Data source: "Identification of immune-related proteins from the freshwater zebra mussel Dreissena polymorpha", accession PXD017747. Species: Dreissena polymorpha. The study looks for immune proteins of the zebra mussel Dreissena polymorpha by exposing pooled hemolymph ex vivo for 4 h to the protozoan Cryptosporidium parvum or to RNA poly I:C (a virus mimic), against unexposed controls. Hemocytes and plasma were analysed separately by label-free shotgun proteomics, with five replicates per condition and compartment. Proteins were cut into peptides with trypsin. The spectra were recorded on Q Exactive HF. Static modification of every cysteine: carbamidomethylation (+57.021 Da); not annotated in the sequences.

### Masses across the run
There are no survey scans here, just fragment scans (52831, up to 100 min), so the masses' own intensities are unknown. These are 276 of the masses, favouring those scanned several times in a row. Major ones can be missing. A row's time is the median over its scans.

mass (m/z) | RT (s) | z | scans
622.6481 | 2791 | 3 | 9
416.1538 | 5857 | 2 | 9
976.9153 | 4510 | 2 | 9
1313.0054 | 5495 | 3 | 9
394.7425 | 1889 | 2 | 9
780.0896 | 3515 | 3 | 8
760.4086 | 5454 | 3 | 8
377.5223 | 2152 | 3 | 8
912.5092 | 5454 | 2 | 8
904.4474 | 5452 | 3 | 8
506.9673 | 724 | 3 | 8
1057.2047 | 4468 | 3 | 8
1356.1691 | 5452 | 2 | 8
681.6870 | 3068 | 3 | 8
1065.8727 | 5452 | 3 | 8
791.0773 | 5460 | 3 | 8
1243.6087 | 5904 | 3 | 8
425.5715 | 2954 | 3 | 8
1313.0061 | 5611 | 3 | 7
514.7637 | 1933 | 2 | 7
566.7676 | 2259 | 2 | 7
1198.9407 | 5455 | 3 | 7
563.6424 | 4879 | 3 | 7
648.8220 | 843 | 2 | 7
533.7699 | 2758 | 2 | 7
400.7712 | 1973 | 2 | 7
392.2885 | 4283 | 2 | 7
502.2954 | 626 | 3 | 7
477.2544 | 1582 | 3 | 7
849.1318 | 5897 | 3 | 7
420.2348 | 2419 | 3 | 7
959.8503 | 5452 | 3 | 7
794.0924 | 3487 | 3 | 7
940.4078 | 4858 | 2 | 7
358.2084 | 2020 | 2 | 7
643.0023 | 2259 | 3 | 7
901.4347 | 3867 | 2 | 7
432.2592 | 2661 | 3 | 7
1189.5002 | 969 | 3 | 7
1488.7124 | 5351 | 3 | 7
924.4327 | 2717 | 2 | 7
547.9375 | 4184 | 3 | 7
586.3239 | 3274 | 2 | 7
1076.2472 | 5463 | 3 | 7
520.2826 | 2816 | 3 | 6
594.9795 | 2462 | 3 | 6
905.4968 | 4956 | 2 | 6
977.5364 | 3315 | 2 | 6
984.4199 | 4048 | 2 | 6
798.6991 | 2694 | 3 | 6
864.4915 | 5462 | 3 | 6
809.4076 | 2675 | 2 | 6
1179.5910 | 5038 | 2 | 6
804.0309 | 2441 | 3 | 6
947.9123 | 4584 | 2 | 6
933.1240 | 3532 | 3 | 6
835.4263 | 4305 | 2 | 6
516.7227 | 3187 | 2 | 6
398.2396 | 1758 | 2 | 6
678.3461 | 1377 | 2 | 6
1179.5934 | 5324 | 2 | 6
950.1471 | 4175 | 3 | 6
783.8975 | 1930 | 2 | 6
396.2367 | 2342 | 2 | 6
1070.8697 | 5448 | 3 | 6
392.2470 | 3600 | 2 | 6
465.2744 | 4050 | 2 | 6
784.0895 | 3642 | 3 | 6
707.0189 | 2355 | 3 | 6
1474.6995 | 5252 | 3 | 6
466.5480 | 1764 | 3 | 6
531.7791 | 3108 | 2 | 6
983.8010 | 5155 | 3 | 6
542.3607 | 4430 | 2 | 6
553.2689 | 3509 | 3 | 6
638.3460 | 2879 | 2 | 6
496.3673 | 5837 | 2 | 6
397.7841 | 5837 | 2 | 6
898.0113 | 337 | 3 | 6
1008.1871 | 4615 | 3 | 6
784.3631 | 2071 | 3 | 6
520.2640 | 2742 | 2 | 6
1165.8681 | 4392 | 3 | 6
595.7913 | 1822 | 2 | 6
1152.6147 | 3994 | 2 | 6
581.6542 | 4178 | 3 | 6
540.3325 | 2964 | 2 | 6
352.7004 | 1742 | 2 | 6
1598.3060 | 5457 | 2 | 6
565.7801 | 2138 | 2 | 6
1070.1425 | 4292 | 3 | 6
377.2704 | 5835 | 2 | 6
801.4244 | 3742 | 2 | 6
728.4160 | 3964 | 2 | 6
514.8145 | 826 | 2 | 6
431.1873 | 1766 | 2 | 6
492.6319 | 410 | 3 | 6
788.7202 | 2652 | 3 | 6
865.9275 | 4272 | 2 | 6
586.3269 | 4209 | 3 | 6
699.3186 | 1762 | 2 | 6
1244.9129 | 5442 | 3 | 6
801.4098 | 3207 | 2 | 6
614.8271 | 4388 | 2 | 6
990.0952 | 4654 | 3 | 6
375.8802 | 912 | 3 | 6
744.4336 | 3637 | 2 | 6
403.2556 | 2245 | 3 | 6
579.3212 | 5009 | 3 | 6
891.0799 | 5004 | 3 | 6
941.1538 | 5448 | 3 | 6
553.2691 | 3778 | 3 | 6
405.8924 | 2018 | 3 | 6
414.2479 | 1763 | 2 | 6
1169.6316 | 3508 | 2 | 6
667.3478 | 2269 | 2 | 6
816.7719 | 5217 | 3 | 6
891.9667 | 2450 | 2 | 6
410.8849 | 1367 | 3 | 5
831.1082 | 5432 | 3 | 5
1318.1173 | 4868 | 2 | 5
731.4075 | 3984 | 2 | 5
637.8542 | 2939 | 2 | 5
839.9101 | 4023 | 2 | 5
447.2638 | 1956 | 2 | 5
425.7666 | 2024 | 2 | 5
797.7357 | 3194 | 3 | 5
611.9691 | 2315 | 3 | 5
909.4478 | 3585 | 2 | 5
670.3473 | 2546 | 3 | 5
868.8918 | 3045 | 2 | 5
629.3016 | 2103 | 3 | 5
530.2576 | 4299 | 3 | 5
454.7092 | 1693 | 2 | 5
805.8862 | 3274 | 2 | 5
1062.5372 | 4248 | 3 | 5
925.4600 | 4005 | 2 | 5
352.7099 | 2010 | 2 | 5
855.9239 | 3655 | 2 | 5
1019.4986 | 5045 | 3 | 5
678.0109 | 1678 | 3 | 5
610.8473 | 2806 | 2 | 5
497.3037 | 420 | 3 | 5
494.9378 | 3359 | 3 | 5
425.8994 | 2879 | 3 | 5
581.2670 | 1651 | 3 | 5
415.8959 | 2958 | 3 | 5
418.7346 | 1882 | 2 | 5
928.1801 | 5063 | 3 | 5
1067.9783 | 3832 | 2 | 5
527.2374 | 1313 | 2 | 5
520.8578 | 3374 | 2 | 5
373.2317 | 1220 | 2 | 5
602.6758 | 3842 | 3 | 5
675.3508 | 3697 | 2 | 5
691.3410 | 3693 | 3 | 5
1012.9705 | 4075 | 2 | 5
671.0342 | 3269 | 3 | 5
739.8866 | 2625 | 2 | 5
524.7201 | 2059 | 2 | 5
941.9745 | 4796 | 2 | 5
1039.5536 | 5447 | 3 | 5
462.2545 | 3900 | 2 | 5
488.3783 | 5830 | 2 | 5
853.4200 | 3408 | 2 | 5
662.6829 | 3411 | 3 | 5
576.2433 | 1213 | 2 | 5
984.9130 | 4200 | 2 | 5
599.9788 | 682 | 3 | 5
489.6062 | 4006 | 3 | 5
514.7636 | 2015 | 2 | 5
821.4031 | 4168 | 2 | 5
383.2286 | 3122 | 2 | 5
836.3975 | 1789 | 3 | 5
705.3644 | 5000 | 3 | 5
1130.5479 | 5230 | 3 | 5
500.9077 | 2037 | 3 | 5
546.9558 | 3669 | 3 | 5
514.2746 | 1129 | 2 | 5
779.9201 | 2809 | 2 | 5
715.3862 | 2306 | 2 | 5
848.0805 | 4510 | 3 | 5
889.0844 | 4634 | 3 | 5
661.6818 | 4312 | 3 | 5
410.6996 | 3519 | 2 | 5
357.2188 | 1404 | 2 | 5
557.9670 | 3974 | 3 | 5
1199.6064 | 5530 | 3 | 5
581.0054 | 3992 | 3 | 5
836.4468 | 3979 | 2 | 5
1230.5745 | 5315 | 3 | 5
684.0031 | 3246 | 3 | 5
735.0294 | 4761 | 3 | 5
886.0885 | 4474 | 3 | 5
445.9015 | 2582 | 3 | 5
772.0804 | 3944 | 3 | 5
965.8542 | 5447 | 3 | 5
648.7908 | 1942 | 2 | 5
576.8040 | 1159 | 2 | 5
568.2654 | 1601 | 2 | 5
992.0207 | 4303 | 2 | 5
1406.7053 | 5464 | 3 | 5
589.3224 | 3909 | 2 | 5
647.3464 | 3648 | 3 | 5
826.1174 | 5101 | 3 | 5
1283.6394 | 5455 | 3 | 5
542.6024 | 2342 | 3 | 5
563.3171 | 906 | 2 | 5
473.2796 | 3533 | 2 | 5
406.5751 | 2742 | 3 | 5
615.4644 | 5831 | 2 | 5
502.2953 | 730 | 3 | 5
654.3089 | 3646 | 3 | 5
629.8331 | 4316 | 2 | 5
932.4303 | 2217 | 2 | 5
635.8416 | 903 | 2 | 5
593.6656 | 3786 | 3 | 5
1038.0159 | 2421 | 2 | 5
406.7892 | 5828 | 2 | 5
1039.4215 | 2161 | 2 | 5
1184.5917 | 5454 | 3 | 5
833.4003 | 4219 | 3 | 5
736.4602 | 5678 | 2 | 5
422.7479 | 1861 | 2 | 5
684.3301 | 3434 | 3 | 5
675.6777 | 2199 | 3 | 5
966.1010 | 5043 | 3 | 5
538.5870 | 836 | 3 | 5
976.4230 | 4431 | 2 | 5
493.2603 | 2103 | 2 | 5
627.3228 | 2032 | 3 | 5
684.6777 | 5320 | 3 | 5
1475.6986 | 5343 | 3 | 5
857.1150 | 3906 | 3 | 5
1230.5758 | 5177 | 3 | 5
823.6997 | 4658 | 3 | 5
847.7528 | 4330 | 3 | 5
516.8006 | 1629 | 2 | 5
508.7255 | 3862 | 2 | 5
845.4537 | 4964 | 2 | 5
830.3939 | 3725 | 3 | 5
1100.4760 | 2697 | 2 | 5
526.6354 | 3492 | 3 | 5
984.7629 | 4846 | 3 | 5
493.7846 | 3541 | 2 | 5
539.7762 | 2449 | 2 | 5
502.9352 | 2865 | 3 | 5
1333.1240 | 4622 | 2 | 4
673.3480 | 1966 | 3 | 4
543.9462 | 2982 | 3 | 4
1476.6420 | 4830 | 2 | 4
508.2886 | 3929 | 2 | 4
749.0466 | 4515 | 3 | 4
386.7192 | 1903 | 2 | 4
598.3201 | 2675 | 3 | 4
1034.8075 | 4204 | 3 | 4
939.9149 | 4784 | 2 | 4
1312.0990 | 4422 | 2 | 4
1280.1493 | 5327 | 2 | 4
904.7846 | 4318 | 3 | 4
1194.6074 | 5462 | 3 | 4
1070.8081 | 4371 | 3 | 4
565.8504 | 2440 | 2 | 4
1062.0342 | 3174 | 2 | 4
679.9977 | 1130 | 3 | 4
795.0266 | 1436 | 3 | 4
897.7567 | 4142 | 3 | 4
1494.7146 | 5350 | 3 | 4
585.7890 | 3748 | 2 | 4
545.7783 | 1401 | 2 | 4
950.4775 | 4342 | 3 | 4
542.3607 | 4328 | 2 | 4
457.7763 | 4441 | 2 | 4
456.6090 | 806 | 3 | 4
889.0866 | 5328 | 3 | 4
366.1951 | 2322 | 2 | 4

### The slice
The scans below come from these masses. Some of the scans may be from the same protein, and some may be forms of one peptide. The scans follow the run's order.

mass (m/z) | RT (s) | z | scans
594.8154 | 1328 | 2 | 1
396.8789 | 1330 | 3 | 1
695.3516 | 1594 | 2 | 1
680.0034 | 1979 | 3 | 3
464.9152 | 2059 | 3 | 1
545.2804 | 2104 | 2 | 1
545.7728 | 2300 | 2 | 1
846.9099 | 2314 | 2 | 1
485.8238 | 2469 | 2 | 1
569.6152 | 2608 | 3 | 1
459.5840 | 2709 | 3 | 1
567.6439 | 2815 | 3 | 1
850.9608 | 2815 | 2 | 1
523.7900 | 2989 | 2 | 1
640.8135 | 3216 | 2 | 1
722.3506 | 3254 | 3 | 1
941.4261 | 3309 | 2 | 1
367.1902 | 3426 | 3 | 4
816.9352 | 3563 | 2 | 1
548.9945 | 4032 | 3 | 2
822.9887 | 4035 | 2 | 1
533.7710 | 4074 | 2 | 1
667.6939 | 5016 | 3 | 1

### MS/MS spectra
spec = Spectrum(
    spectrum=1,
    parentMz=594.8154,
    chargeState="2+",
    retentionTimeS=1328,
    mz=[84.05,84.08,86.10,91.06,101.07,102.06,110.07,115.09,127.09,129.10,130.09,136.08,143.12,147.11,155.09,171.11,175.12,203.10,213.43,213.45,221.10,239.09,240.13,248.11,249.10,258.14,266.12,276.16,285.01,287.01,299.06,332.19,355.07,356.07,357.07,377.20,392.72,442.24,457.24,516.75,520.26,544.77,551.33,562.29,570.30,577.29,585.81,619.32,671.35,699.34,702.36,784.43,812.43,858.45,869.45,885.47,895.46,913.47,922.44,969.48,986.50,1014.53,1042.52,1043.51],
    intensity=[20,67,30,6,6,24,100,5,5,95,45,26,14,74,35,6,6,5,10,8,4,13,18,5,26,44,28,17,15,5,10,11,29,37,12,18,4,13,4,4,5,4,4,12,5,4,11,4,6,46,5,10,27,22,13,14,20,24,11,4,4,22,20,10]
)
Assignments:
y1: 147.11
y2: 276.16
y3: 377.20
y5: 619.32
b2: 171.11
b4: 442.24
b5: 570.30
b6: 699.34
b7: 812.43
b8: 913.47
b8++: 457.24
b9: 1042.52
y1-H2O: 129.10
y1-NH3: 130.09
y2-H2O: 258.14
b8-H2O: 895.46
a2: 143.12
a6: 671.35
a7: 784.43
a8: 885.47
p-H2O++: 585.81
E-H2O immonium: 84.05
K-NH3 immonium: 84.08
L/I immonium: 86.10
Q immonium: 101.07
E immonium: 102.06
Best match: GLRDQELTEK (very high)

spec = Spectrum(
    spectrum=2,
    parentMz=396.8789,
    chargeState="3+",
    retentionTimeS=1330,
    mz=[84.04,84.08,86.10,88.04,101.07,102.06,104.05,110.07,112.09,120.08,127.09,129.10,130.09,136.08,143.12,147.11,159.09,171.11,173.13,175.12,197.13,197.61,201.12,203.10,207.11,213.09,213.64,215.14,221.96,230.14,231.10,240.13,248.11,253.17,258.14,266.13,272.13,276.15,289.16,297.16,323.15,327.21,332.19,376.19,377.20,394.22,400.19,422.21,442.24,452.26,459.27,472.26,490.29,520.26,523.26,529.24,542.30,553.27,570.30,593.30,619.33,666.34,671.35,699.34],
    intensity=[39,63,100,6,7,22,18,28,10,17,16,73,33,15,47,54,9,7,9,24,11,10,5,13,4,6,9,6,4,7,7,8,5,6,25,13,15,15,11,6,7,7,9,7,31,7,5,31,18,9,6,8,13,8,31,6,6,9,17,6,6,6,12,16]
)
Same neutral mass as scan 1, at another charge and at about the same time. Recurring here: scan 1's b2, b4, b5, b6, y1, y2, y3 and y5.
Assignments:
y1: 147.11
y2: 276.15
y3: 377.20
y4: 490.29
y5: 619.33
b2: 171.11
b3: 327.21
b4: 442.24
b5: 570.30
b6: 699.34
y1-H2O: 129.10
y1-NH3: 130.09
y2-H2O: 258.14
a2: 143.12
a5: 542.30
a6: 671.35
E-H2O immonium: 84.04
K-NH3 immonium: 84.08
L/I immonium: 86.10
D immonium: 88.04
Q immonium: 101.07
E immonium: 102.06
R-NH3 immonium: 112.09
Best match: GLRDQELTEK (very high)

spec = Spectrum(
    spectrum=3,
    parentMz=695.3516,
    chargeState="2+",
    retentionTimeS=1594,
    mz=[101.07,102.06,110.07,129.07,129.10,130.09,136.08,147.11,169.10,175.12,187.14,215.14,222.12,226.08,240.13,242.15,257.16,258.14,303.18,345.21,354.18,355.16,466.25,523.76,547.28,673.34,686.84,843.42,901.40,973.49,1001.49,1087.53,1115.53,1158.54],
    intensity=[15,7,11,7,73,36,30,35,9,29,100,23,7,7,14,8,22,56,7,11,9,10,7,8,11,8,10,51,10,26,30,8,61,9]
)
Assignments:
y1: 147.11
y5: 547.28
y8++: 466.25
y9++: 523.76
b2: 215.14
b7: 843.42
b9: 1001.49
b10: 1115.53
y1-H2O: 129.10
y1-NH3: 130.09
y2-H2O: 257.16
y2-NH3: 258.14
y10-NH3: 1158.54
a2: 187.14
a9: 973.49
a10: 1087.53
p-NH3++: 686.84
Q immonium: 101.07
E immonium: 102.06
Best match: TLEDRIDSANQK (high)

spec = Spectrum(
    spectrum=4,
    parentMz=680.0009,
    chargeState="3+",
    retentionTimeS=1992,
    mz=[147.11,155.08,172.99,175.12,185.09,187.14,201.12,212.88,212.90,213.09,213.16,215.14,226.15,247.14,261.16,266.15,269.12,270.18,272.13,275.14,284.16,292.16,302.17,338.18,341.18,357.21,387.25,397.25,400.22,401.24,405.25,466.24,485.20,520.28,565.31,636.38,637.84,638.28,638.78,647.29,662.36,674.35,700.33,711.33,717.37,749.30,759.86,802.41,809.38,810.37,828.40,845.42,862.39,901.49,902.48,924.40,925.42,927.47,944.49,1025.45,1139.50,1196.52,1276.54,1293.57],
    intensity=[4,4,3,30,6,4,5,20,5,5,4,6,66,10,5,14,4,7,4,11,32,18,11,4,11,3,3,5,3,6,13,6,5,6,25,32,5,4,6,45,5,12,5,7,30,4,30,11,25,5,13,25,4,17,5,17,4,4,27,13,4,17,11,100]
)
Assignments:
y1: 175.12
y2: 338.18
y3: 466.24
y4: 565.31
y6: 809.38
y7: 924.40
y8: 1025.45
y9: 1139.50
y10: 1196.52
y11: 1293.57
y11++: 647.29
y12++: 711.33
y13++: 759.86
b2: 292.16
b3: 405.25
b4: 520.28
y11-NH3: 1276.54
y11-H2O++: 638.28
y11-NH3++: 638.78
b2-NH3: 275.14
int(PG): 155.08
int(DP-CO): 185.09
int(DP): 213.09
int(PK): 226.15
int(PGN): 269.12
int(DPK): 341.18
int(KLD): 357.21
int(PGNTD): 485.20
Best match: YKLDPKPGNTDEDVQYR (very high)

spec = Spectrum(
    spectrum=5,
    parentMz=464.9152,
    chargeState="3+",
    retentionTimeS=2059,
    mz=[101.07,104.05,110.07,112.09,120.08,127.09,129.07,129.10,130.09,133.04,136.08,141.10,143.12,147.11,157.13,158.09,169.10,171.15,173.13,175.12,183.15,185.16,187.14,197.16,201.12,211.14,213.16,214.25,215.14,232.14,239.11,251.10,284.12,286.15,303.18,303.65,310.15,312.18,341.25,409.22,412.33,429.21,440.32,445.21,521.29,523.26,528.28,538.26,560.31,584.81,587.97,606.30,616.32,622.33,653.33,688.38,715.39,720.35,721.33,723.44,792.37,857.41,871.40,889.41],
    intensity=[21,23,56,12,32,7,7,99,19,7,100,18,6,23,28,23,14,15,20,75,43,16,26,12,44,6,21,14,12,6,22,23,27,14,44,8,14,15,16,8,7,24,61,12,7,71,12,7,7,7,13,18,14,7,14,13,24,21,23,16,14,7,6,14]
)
Assignments:
y1: 175.12
y3: 303.18
y5: 523.26
b3: 341.25
b4: 440.32
b7: 723.44
y1-NH3: 158.09
y3-NH3: 286.15
y6-CH4SO: 606.30
y7-CH4SO: 721.33
y8-CH4SO: 792.37
y9-CH4SO: 889.41
a4: 412.33
int(PAD): 284.12
M immonium: 104.05
R-NH3 immonium: 112.09
Y immonium: 136.08
Best match: KLVVPADM[Oxidation]GYGAR (very high)

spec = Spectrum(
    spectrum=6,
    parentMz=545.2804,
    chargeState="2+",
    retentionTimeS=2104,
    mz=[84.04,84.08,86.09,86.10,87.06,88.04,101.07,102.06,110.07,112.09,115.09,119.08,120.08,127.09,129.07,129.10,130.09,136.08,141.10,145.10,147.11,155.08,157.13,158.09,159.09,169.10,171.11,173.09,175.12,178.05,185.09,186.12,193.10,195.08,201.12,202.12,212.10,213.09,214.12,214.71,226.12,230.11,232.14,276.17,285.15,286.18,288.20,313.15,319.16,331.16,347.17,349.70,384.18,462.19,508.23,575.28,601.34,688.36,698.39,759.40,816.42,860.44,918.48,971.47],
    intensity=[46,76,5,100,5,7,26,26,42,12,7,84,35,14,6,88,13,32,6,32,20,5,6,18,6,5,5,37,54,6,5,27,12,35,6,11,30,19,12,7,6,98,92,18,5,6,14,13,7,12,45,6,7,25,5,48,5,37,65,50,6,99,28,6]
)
Assignments:
y1: 175.12
y2: 232.14
y3: 347.17
y4: 462.19
y5: 575.28
y6: 688.36
y7: 759.40
y8: 860.44
b2: 230.11
b3: 331.16
y1-NH3: 158.09
y9-NH3: 971.47
b2-H2O: 212.10
b2-NH3: 213.09
b3-H2O: 313.15
b4-H2O: 384.18
a2: 202.12
int(TA-CO): 145.10
int(TA-H2O): 155.08
int(TA): 173.09
int(TAL): 286.18
Q-NH3 immonium: 84.04
L/I immonium: 86.10
D immonium: 88.04
Q immonium: 101.07
R-NH3 immonium: 112.09
Best match: TQTALLDDGR (very high)

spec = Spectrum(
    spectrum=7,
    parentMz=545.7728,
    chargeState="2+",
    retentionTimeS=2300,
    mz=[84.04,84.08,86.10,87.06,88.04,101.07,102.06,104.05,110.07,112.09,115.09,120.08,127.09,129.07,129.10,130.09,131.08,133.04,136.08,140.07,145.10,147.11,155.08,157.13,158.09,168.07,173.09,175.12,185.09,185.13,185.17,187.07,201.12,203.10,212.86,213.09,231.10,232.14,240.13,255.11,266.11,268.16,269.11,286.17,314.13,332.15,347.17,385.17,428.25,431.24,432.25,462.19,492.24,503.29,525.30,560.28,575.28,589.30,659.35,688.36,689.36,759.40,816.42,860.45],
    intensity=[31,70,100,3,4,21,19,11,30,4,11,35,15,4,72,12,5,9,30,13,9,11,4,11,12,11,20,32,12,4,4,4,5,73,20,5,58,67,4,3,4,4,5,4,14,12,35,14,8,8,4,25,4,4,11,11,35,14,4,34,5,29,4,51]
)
Assignments:
y1: 175.12
y2: 232.14
y3: 347.17
y4: 462.19
y5: 575.28
y6: 688.36
y7: 759.40
y8: 860.45
b2: 231.10
b3: 332.15
y1-NH3: 158.09
b2-H2O: 213.09
b3-H2O: 314.13
b4-H2O: 385.17
a2: 203.10
int(TA-CO): 145.10
int(TA-H2O): 155.08
int(AL-CO): 157.13
int(TA): 173.09
int(AL): 185.13
int(TAL-H2O): 268.16
int(TAL): 286.17
E-H2O immonium: 84.04
L/I immonium: 86.10
D immonium: 88.04
E immonium: 102.06
R-NH3 immonium: 112.09
Best match: TETALLDDGR (very high)

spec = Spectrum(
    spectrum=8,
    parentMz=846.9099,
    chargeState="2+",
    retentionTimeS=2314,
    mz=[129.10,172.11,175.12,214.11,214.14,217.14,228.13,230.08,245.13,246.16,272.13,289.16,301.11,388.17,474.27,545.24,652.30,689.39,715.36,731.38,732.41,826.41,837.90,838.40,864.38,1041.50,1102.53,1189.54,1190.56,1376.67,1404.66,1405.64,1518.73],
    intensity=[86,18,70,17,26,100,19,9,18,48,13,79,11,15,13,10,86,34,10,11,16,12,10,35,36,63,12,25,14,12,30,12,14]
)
Assignments:
y1: 175.12
y2: 289.16
y5: 652.30
y7: 864.38
b2: 228.13
b3: 388.17
b9: 1041.50
b12: 1404.66
y2-NH3: 272.13
y9-NH3: 1102.53
a12: 1376.67
p-H2O++: 837.90
p-NH3++: 838.40
Best match: VQCVSVRPDSFENR (high)

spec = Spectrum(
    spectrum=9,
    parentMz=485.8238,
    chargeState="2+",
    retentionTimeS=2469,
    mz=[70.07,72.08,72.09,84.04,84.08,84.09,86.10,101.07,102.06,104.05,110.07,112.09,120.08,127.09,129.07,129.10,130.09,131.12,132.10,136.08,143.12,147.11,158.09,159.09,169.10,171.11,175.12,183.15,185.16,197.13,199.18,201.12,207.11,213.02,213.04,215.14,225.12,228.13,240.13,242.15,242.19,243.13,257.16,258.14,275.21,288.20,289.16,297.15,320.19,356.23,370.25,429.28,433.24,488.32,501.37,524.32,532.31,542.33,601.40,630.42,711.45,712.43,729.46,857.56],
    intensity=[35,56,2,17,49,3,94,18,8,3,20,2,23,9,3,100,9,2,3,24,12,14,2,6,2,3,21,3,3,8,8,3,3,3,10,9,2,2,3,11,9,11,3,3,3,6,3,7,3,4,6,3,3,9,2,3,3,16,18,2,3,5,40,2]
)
Assignments:
y1: 175.12
y2: 288.20
y4: 488.32
y5: 601.40
y6: 729.46
y7: 857.56
y7++: 429.28
b2: 242.19
b3: 370.25
y1-NH3: 158.09
y6-H2O: 711.45
y6-NH3: 712.43
y6-H2O++: 356.23
Q-NH3 immonium: 84.04
K-NH3 immonium: 84.08
L/I immonium: 86.10
Q immonium: 101.07
R-NH3 immonium: 112.09
Best match: LKQLSLLR (high)

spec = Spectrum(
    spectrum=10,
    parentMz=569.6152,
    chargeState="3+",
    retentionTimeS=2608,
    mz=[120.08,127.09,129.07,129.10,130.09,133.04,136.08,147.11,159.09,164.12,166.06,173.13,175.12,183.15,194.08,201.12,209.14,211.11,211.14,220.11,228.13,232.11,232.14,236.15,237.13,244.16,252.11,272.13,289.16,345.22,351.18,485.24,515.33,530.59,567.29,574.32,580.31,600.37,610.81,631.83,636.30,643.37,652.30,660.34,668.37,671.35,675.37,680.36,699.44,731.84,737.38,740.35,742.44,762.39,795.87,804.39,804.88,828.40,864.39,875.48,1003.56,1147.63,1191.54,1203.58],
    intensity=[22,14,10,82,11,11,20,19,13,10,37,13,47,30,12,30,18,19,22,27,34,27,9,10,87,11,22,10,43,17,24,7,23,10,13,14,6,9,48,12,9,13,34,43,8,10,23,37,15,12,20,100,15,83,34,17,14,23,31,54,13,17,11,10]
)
Relative to scan 8, the neutral mass is about 14.02 Da heavier. Recurring here: scan 8's b2, y1, y2, y5 and y7.
Assignments:
y1: 175.12
y2: 289.16
y5: 652.30
y7: 864.39
y9++: 567.29
y10++: 610.81
y11++: 660.34
y12++: 740.35
y13++: 804.39
b2: 228.13
y2-NH3: 272.13
y10-NH3: 1203.58
y12-NH3++: 731.84
y13-NH3++: 795.87
b2-NH3: 211.11
F immonium: 120.08
C(cam) immonium: 133.04
Best match: VQCVSVR[Methyl]PDSFENR (high)

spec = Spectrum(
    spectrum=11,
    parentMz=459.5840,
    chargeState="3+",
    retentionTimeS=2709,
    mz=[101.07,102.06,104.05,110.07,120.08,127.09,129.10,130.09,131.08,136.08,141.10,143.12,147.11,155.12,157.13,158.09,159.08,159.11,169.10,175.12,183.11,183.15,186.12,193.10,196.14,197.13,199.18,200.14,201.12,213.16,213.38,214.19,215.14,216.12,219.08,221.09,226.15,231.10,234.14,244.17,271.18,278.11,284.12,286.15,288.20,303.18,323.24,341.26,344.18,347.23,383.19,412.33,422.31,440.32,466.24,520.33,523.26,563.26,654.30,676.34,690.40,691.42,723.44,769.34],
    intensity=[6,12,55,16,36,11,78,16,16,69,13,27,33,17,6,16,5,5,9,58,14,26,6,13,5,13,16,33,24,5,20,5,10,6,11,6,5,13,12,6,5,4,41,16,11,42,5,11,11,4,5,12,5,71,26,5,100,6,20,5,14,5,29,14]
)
Against scan 5, the neutral mass is about 15.99 Da lighter. Shared peaks include that scan's b3, b4, b7, y1, y3 and y5.
Assignments:
y1: 175.12
y3: 303.18
y4: 466.24
y5: 523.26
y6: 654.30
y7: 769.34
b3: 341.26
b4: 440.32
b7: 723.44
y1-NH3: 158.09
y3-NH3: 286.15
b3-H2O: 323.24
b4-H2O: 422.31
a2: 214.19
a4: 412.33
int(PA-CO): 141.10
int(PA): 169.10
int(GY-CO): 193.10
int(VP): 197.13
int(LV): 213.16
int(GY): 221.09
int(GYG): 278.11
int(PAD): 284.12
int(VPAD): 383.19
M immonium: 104.05
Y immonium: 136.08
Best match: KLVVPADMGYGAR (very high)

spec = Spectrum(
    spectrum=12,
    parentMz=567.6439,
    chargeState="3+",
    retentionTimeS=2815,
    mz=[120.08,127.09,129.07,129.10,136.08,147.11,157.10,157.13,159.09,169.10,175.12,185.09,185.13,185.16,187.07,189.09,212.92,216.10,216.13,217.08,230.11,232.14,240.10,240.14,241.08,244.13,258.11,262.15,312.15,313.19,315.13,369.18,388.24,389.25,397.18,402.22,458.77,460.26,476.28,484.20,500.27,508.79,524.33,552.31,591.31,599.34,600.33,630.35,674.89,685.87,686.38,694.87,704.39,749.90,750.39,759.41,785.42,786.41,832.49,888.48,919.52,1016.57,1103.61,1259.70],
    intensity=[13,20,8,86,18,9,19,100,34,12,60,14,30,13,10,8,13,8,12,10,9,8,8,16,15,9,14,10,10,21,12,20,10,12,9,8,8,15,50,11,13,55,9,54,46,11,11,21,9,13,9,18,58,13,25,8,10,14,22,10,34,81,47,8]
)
Assignments:
y1: 175.12
y4: 476.28
y5: 591.31
y6: 704.39
y7: 832.49
y8: 919.52
y8++: 460.26
y9: 1016.57
y9++: 508.79
y10: 1103.61
y10++: 552.31
y12: 1259.70
y12++: 630.35
y13++: 694.87
b2: 185.13
b3: 313.19
y6-H2O: 686.38
y9-NH3++: 500.27
y13-H2O++: 685.87
y14-H2O++: 749.90
y14-NH3++: 750.39
a2: 157.13
int(GV-CO): 129.10
int(GV): 157.10
int(SP): 185.09
int(EG): 187.07
int(SK): 216.13
int(QE-CO): 230.11
int(QE-H2O): 240.10
int(GVS): 244.13
int(QE): 258.11
int(QEG): 315.13
Best match: ALQEGVSPSKLDSLTR (very high)

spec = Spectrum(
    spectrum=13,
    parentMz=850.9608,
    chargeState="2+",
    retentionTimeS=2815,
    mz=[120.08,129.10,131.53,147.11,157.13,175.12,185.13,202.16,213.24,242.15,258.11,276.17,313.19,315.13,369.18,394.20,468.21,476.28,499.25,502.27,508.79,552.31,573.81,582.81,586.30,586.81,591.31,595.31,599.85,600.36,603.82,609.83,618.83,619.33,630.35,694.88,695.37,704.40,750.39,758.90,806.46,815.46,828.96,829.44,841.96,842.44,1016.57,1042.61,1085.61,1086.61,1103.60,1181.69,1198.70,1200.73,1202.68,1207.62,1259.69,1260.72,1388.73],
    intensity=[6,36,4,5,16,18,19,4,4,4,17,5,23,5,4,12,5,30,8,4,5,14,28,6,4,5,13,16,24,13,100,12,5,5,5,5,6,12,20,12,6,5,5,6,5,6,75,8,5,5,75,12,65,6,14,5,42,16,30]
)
The same neutral mass as scan 12, at another charge and at about the same time. Shared peaks include scan 12's y6, y9, y9++, y10, y10++, y12, y12++ and y13++.
Assignments:
y1: 175.12
y2: 276.17
y4: 476.28
y5: 591.31
y6: 704.40
y9: 1016.57
y9++: 508.79
y10: 1103.60
y10++: 552.31
y11: 1202.68
y12: 1259.69
y12++: 630.35
y13: 1388.73
y13++: 694.88
y14++: 758.90
y15++: 815.46
b2: 185.13
b3: 313.19
b5: 499.25
y10-H2O: 1085.61
y14-NH3++: 750.39
b12-H2O: 1207.62
a2: 157.13
p-H2O++: 841.96
p-NH3++: 842.44
int(QE): 258.11
int(QEG): 315.13
y10-H2O 13C: 1086.61
Best match: ALQEGVSPSKLDSLTR (very high)

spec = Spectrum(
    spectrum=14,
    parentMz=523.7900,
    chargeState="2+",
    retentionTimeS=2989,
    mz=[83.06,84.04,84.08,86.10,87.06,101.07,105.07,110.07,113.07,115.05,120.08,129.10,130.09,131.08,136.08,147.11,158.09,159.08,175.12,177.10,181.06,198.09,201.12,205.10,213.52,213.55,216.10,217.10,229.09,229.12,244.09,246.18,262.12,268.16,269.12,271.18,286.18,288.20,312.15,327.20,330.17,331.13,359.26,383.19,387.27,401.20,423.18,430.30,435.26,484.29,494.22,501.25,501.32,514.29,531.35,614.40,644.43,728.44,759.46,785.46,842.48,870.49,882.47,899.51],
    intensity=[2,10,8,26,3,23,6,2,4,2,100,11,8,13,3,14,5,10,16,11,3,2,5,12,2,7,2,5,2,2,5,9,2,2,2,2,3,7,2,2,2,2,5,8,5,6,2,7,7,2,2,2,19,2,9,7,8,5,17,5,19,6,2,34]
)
Assignments:
y1: 175.12
y2: 288.20
y3: 387.27
y4: 501.32
y5: 614.40
y6: 728.44
y7: 785.46
y8: 842.48
y9: 899.51
b2: 205.10
b3: 262.12
y1-NH3: 158.09
y2-NH3: 271.18
y4-NH3: 484.29
y9-NH3: 882.47
a2: 177.10
int(GG): 115.05
int(GGN): 229.09
int(INV): 327.20
L/I immonium: 86.10
N immonium: 87.06
F immonium: 120.08
Best match: FGGGNINVLR (very high)
Probably co-isolated: ASQDLTALVK/2 at m/z 523.30, with y1 147.11, b2 159.08, y2 246.18, y3 359.26, y4 430.30, y5 531.35, y6 644.43, y7 759.46

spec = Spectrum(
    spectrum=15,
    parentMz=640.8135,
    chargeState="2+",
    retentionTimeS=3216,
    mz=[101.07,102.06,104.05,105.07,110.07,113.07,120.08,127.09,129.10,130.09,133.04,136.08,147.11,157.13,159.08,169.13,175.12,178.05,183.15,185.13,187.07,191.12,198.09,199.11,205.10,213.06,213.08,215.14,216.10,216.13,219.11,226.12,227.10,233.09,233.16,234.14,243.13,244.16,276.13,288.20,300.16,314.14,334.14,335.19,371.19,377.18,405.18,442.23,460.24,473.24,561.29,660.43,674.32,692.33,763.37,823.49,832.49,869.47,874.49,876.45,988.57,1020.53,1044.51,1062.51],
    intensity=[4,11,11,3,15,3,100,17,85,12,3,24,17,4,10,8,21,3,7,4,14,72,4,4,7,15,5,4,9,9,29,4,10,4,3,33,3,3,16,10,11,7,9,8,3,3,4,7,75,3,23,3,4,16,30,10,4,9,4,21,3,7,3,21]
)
Assignments:
y1: 147.11
y2: 234.14
y4: 460.24
y5: 561.29
y6: 692.33
y7: 763.37
y8: 876.45
y10: 1062.51
b2: 219.11
b3: 276.13
b4: 405.18
y1-H2O: 129.10
y1-NH3: 130.09
y2-H2O: 216.13
y4-H2O: 442.23
y6-H2O: 674.32
y10-H2O: 1044.51
a2: 191.12
a4: 377.18
int(LA-CO): 157.13
int(GE-CO): 159.08
int(LA): 185.13
int(GE): 187.07
int(TP): 199.11
int(FG): 205.10
int(EL-CO): 215.14
int(PE): 227.10
int(MT): 233.09
int(EL): 243.13
int(GEL): 300.16
int(PES): 314.14
int(FGE): 334.14
int(GELA): 371.19
E immonium: 102.06
M immonium: 104.05
F immonium: 120.08
Best match: AFGELAMTPESK (very high)

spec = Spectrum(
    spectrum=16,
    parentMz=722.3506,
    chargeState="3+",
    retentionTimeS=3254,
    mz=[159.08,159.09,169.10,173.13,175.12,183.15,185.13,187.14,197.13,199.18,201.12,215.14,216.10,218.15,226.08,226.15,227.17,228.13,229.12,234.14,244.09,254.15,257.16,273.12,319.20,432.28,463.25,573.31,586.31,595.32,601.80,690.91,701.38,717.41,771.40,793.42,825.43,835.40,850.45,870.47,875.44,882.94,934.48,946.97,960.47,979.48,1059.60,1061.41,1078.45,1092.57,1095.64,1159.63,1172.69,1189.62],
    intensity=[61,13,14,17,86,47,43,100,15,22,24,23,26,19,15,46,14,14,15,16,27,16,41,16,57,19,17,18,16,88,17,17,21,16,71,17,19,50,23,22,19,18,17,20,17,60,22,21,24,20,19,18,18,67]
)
Assignments:
y2: 218.15
y3: 319.20
y4: 432.28
y12++: 701.38
y14++: 825.43
y16++: 946.97
b2: 159.08
b3: 273.12
y2-NH3: 201.12
y14-CH4SO++: 793.42
Best match: SANENTM[Oxidation]EELEREAILTAK (high)

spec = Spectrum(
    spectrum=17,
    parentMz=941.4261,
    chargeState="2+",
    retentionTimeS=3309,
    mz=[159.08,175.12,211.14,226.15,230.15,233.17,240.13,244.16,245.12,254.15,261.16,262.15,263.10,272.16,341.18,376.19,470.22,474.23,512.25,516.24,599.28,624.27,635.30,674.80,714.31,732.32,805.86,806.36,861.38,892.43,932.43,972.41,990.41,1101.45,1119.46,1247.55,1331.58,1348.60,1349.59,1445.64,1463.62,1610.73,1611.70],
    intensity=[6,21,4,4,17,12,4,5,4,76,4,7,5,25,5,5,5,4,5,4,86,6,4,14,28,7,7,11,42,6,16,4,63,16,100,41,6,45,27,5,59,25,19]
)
Assignments:
y1: 175.12
y2: 262.15
y4: 512.25
y5: 599.28
y6: 714.31
y7: 861.38
y8: 990.41
y9: 1119.46
y10: 1247.55
y10++: 624.27
y11: 1348.60
y11++: 674.80
y12: 1463.62
y12++: 732.32
y13++: 805.86
b2: 159.08
b3: 272.16
b6: 635.30
b8: 892.43
y2-NH3: 245.12
y8-H2O: 972.41
y9-H2O: 1101.45
y11-NH3: 1331.58
b3-H2O: 254.15
b5-H2O: 516.24
a3: 244.16
p-H2O++: 932.43
int(TK): 230.15
int(LF-CO): 233.17
int(LF): 261.16
int(FD): 263.10
int(LFD): 376.19
y13++ 13C: 806.36
Best match: GTLFDTKEEFDSSYSR (very high)

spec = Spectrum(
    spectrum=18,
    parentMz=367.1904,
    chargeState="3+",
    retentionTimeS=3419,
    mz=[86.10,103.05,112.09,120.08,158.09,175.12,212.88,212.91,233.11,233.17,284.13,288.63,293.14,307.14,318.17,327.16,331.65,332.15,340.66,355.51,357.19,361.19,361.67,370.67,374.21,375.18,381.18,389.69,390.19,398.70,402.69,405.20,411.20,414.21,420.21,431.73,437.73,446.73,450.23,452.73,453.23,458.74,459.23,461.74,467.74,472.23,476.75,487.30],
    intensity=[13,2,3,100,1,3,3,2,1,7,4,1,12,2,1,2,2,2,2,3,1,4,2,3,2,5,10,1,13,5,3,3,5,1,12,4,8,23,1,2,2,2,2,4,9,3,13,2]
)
Assignments: no ion series assigned
Best match: not identified

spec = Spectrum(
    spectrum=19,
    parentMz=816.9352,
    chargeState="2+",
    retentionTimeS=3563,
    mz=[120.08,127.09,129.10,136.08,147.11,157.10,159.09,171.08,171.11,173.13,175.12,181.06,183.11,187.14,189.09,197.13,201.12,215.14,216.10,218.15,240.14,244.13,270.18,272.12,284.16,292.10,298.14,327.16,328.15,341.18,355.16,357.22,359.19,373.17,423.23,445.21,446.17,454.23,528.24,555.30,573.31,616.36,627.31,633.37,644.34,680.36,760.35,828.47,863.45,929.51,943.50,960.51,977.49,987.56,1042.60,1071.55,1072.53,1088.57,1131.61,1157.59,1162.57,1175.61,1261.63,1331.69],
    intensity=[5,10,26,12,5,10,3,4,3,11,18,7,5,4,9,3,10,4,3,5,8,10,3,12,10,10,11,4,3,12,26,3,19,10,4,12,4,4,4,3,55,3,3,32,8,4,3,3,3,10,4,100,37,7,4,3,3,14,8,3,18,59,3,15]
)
Assignments:
y1: 175.12
y3: 423.23
y5: 633.37
y8: 960.51
y9: 1088.57
y10: 1175.61
y12: 1331.69
b2: 189.09
b4: 359.19
y9-NH3: 1071.55
y10-H2O: 1157.59
b2-H2O: 171.08
b3-H2O: 284.16
b4-H2O: 341.18
int(GV-CO): 129.10
int(GV): 157.10
int(IG): 171.11
int(TI-CO): 187.14
int(TI-H2O): 197.13
int(TI): 215.14
int(SQ): 216.10
int(GVS): 244.13
int(IGV): 270.18
int(QPT): 327.16
int(PTE): 328.15
int(IGVS): 357.22
F immonium: 120.08
Best match: STIGVSQPTEPITFR (very high)
Probably co-isolated: DGVTVGQPAEFTVDAK/2 at m/z 817.41, with y1 147.11, y2 218.15, b3 272.12, b4 373.17, y6 680.36, y9 977.49, y11 1162.57

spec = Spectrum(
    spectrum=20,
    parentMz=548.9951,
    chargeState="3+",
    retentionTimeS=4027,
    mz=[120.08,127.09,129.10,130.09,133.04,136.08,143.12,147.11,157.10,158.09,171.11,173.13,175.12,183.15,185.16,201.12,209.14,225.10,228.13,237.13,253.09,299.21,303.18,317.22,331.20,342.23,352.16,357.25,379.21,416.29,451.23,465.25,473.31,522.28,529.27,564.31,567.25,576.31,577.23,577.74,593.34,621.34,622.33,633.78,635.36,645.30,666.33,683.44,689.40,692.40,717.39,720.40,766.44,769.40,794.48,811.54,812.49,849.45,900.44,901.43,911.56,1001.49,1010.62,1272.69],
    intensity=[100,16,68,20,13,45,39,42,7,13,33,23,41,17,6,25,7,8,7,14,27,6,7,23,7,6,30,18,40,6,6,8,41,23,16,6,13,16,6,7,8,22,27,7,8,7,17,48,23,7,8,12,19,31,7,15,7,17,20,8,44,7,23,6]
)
Assignments:
y1: 147.11
y3: 317.22
y4: 416.29
y5: 473.31
y7: 683.44
y7++: 342.23
y8: 812.49
y9: 911.56
y10: 1010.62
y15++: 766.44
b2: 171.11
b6: 635.36
y1-H2O: 129.10
y1-NH3: 130.09
y3-H2O: 299.21
y8-H2O: 794.48
a2: 143.12
int(VDH): 352.16
int(VDHV): 451.23
int(LVDH): 465.25
Best match: IGLVDHVVEPIGVGIK (very high)

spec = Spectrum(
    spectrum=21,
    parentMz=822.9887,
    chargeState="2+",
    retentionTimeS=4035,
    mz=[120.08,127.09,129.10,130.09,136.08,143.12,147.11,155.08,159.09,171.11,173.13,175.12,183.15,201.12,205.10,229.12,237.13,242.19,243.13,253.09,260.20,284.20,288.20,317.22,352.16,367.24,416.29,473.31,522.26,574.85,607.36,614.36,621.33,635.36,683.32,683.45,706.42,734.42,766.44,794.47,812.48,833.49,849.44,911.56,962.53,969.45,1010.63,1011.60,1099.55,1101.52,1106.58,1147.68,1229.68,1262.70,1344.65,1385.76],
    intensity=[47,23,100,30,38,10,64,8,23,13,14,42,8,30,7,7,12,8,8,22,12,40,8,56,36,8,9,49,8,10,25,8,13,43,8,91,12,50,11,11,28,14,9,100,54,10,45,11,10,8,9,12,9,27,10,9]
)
The same neutral mass as scan 20, at another charge and at about the same time. Recurring here: that scan's y3, y4, y5, y7, y8, y9, y10 and y15++.
Assignments:
y1: 147.11
y2: 260.20
y3: 317.22
y4: 416.29
y5: 473.31
y7: 683.45
y8: 812.48
y9: 911.56
y10: 1010.63
y11: 1147.68
y12: 1262.70
y15++: 766.44
b2: 171.11
b3: 284.20
b6: 635.36
b7: 734.42
b8: 833.49
b9: 962.53
b12: 1229.68
b14: 1385.76
y1-H2O: 129.10
y1-NH3: 130.09
y2-H2O: 242.19
y8-H2O: 794.47
a2: 143.12
a6: 607.36
a7: 706.42
int(VE-CO): 201.12
int(VE): 229.12
int(HV): 237.13
int(DH): 253.09
int(VDH): 352.16
Best match: IGLVDHVVEPIGVGIK (very high)

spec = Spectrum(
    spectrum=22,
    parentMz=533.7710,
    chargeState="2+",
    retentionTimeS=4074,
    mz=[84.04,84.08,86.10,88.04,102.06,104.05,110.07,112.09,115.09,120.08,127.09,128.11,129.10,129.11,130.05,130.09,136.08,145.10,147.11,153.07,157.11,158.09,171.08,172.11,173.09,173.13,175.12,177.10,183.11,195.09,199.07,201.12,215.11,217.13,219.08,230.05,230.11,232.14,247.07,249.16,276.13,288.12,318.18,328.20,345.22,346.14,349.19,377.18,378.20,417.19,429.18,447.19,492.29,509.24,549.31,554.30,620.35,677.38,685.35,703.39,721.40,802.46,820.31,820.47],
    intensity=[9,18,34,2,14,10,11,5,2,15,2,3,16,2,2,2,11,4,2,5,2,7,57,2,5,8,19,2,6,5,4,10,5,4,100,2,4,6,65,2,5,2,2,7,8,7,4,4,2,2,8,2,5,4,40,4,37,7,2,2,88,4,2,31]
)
Assignments:
y1: 175.12
y2: 232.14
y3: 345.22
y4: 492.29
y5: 549.31
y6: 620.35
y7: 721.40
y8: 820.47
b2: 247.07
b3: 346.14
b4: 447.19
y1-H2O: 157.11
y1-NH3: 158.09
y2-NH3: 215.11
y3-NH3: 328.20
y7-H2O: 703.39
y8-H2O: 802.46
b4-H2O: 429.18
a1: 88.04
a2: 219.08
int(TA-CO): 145.10
int(TA): 173.09
int(VT-CO): 173.13
int(VT-H2O): 183.11
int(VT): 201.12
int(TAG): 230.11
int(AGF): 276.13
int(GFL): 318.18
int(TAGF): 377.18
L/I immonium: 86.10
M immonium: 104.05
R-NH3 immonium: 112.09
F immonium: 120.08
R immonium: 129.11
Best match: DMVTAGFLGR (very high)

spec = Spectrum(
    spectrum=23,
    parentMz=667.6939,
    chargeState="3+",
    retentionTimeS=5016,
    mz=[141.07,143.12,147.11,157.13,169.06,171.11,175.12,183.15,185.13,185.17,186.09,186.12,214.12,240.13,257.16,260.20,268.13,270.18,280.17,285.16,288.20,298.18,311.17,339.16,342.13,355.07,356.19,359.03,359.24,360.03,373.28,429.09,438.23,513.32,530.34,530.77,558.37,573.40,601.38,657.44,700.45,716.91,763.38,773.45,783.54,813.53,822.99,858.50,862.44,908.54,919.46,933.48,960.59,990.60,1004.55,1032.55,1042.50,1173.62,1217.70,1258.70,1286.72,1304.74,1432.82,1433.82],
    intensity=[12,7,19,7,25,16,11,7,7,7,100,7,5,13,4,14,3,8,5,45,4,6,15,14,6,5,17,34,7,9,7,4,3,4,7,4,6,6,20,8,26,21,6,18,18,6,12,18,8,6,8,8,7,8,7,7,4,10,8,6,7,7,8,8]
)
Assignments:
y1: 175.12
y2: 288.20
y3: 359.24
y4: 530.34
y5: 601.38
y6: 700.45
y7: 813.53
y8: 960.59
b2: 185.13
y4-NH3: 513.32
y4-NH3++: 257.16
a2: 157.13
Best match: LALDSPEDAEFIVAK[Carbamyl]AIR (low)

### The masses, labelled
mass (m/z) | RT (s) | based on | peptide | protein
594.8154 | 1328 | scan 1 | GLRDQELTEK | MYG1 (A0A9D4RSG2)
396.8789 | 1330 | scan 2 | GLRDQELTEK | MYG1 (A0A9D4RSG2)
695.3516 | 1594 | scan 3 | TLEDRIDSANQK | Uncharacterized protein (A0A9D4L5H9)
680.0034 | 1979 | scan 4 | YKLDPKPGNTDEDVQYR | Trifunctional enzyme subunit alpha, mitochondrial (A0A9D3Y5B5)
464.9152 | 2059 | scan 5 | KLVVPADM[Oxidation]GYGAR | peptidylprolyl isomerase (A0A9D4L7M0)
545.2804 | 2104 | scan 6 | TQTALLDDGR | Uncharacterized protein (A0A9D4L5H9)
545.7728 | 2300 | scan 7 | TETALLDDGR | Uncharacterized protein (A0A9D4L5H9)
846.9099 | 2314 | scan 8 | VQCVSVRPDSFENR | MYG1 (A0A9D4RSG2)
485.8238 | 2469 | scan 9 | LKQLSLLR | -
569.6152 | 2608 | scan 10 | VQCVSVR[Methyl]PDSFENR | MYG1 (A0A9D4RSG2)
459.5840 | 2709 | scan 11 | KLVVPADMGYGAR | peptidylprolyl isomerase (A0A9D4L7M0)
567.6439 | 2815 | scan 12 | ALQEGVSPSKLDSLTR | Trifunctional enzyme subunit alpha, mitochondrial (A0A9D3Y5B5)
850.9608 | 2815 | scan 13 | ALQEGVSPSKLDSLTR | Trifunctional enzyme subunit alpha, mitochondrial (A0A9D3Y5B5)
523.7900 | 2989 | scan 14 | FGGGNINVLR | Trifunctional enzyme subunit alpha, mitochondrial (A0A9D3Y5B5)
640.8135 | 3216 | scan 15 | AFGELAMTPESK | Trifunctional enzyme subunit alpha, mitochondrial (A0A9D3Y5B5)
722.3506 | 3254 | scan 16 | SANENTM[Oxidation]EELEREAILTAK | Trifunctional enzyme subunit alpha, mitochondrial (A0A9D3Y5B5)
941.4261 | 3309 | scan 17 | GTLFDTKEEFDSSYSR | peptidylprolyl isomerase (A0A9D4L7M0)
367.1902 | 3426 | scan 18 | unassigned | -
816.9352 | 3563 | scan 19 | STIGVSQPTEPITFR | Uncharacterized protein (A0A9D4L5H9)
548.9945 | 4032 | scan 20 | IGLVDHVVEPIGVGIK | Trifunctional enzyme subunit alpha, mitochondrial (A0A9D3Y5B5)
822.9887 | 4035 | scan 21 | IGLVDHVVEPIGVGIK | Trifunctional enzyme subunit alpha, mitochondrial (A0A9D3Y5B5)
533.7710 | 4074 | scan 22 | DMVTAGFLGR | Trifunctional enzyme subunit alpha, mitochondrial (A0A9D3Y5B5)
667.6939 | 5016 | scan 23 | LALDSPEDAEFIVAK[Carbamyl]AIR (only a guess) | 26S proteasome regulatory subunit RPN3 (A0A9D4BQ80), if the peptide is right

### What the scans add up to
- Scans 1, 2, 8 and 10: 2 peptides of MYG1 (DPMN_000785, A0A9D4RSG2). These scans cover residues 83-96 and 105-114 of its 154 residues.
- Scans 3, 6, 7 and 19: 4 peptides of Uncharacterized protein (DPMN_094886, A0A9D4L5H9). These scans cover residues 63-72, 169-178 and 435-461 of its 616 residues.
- Scans 4, 12, 13, 14, 15, 16, 20, 21 and 22: 7 peptides of Trifunctional enzyme subunit alpha, mitochondrial (DPMN_081024, A0A9D3Y5B5). These scans cover residues 218-252, 330-341, 565-580, 615-634 and 663-679 of its 767 residues.
- Scans 5, 11 and 17: 2 peptides of peptidylprolyl isomerase (DPMN_095461, A0A9D4L7M0). These scans cover residues 56-71 and 102-114 of its 141 residues.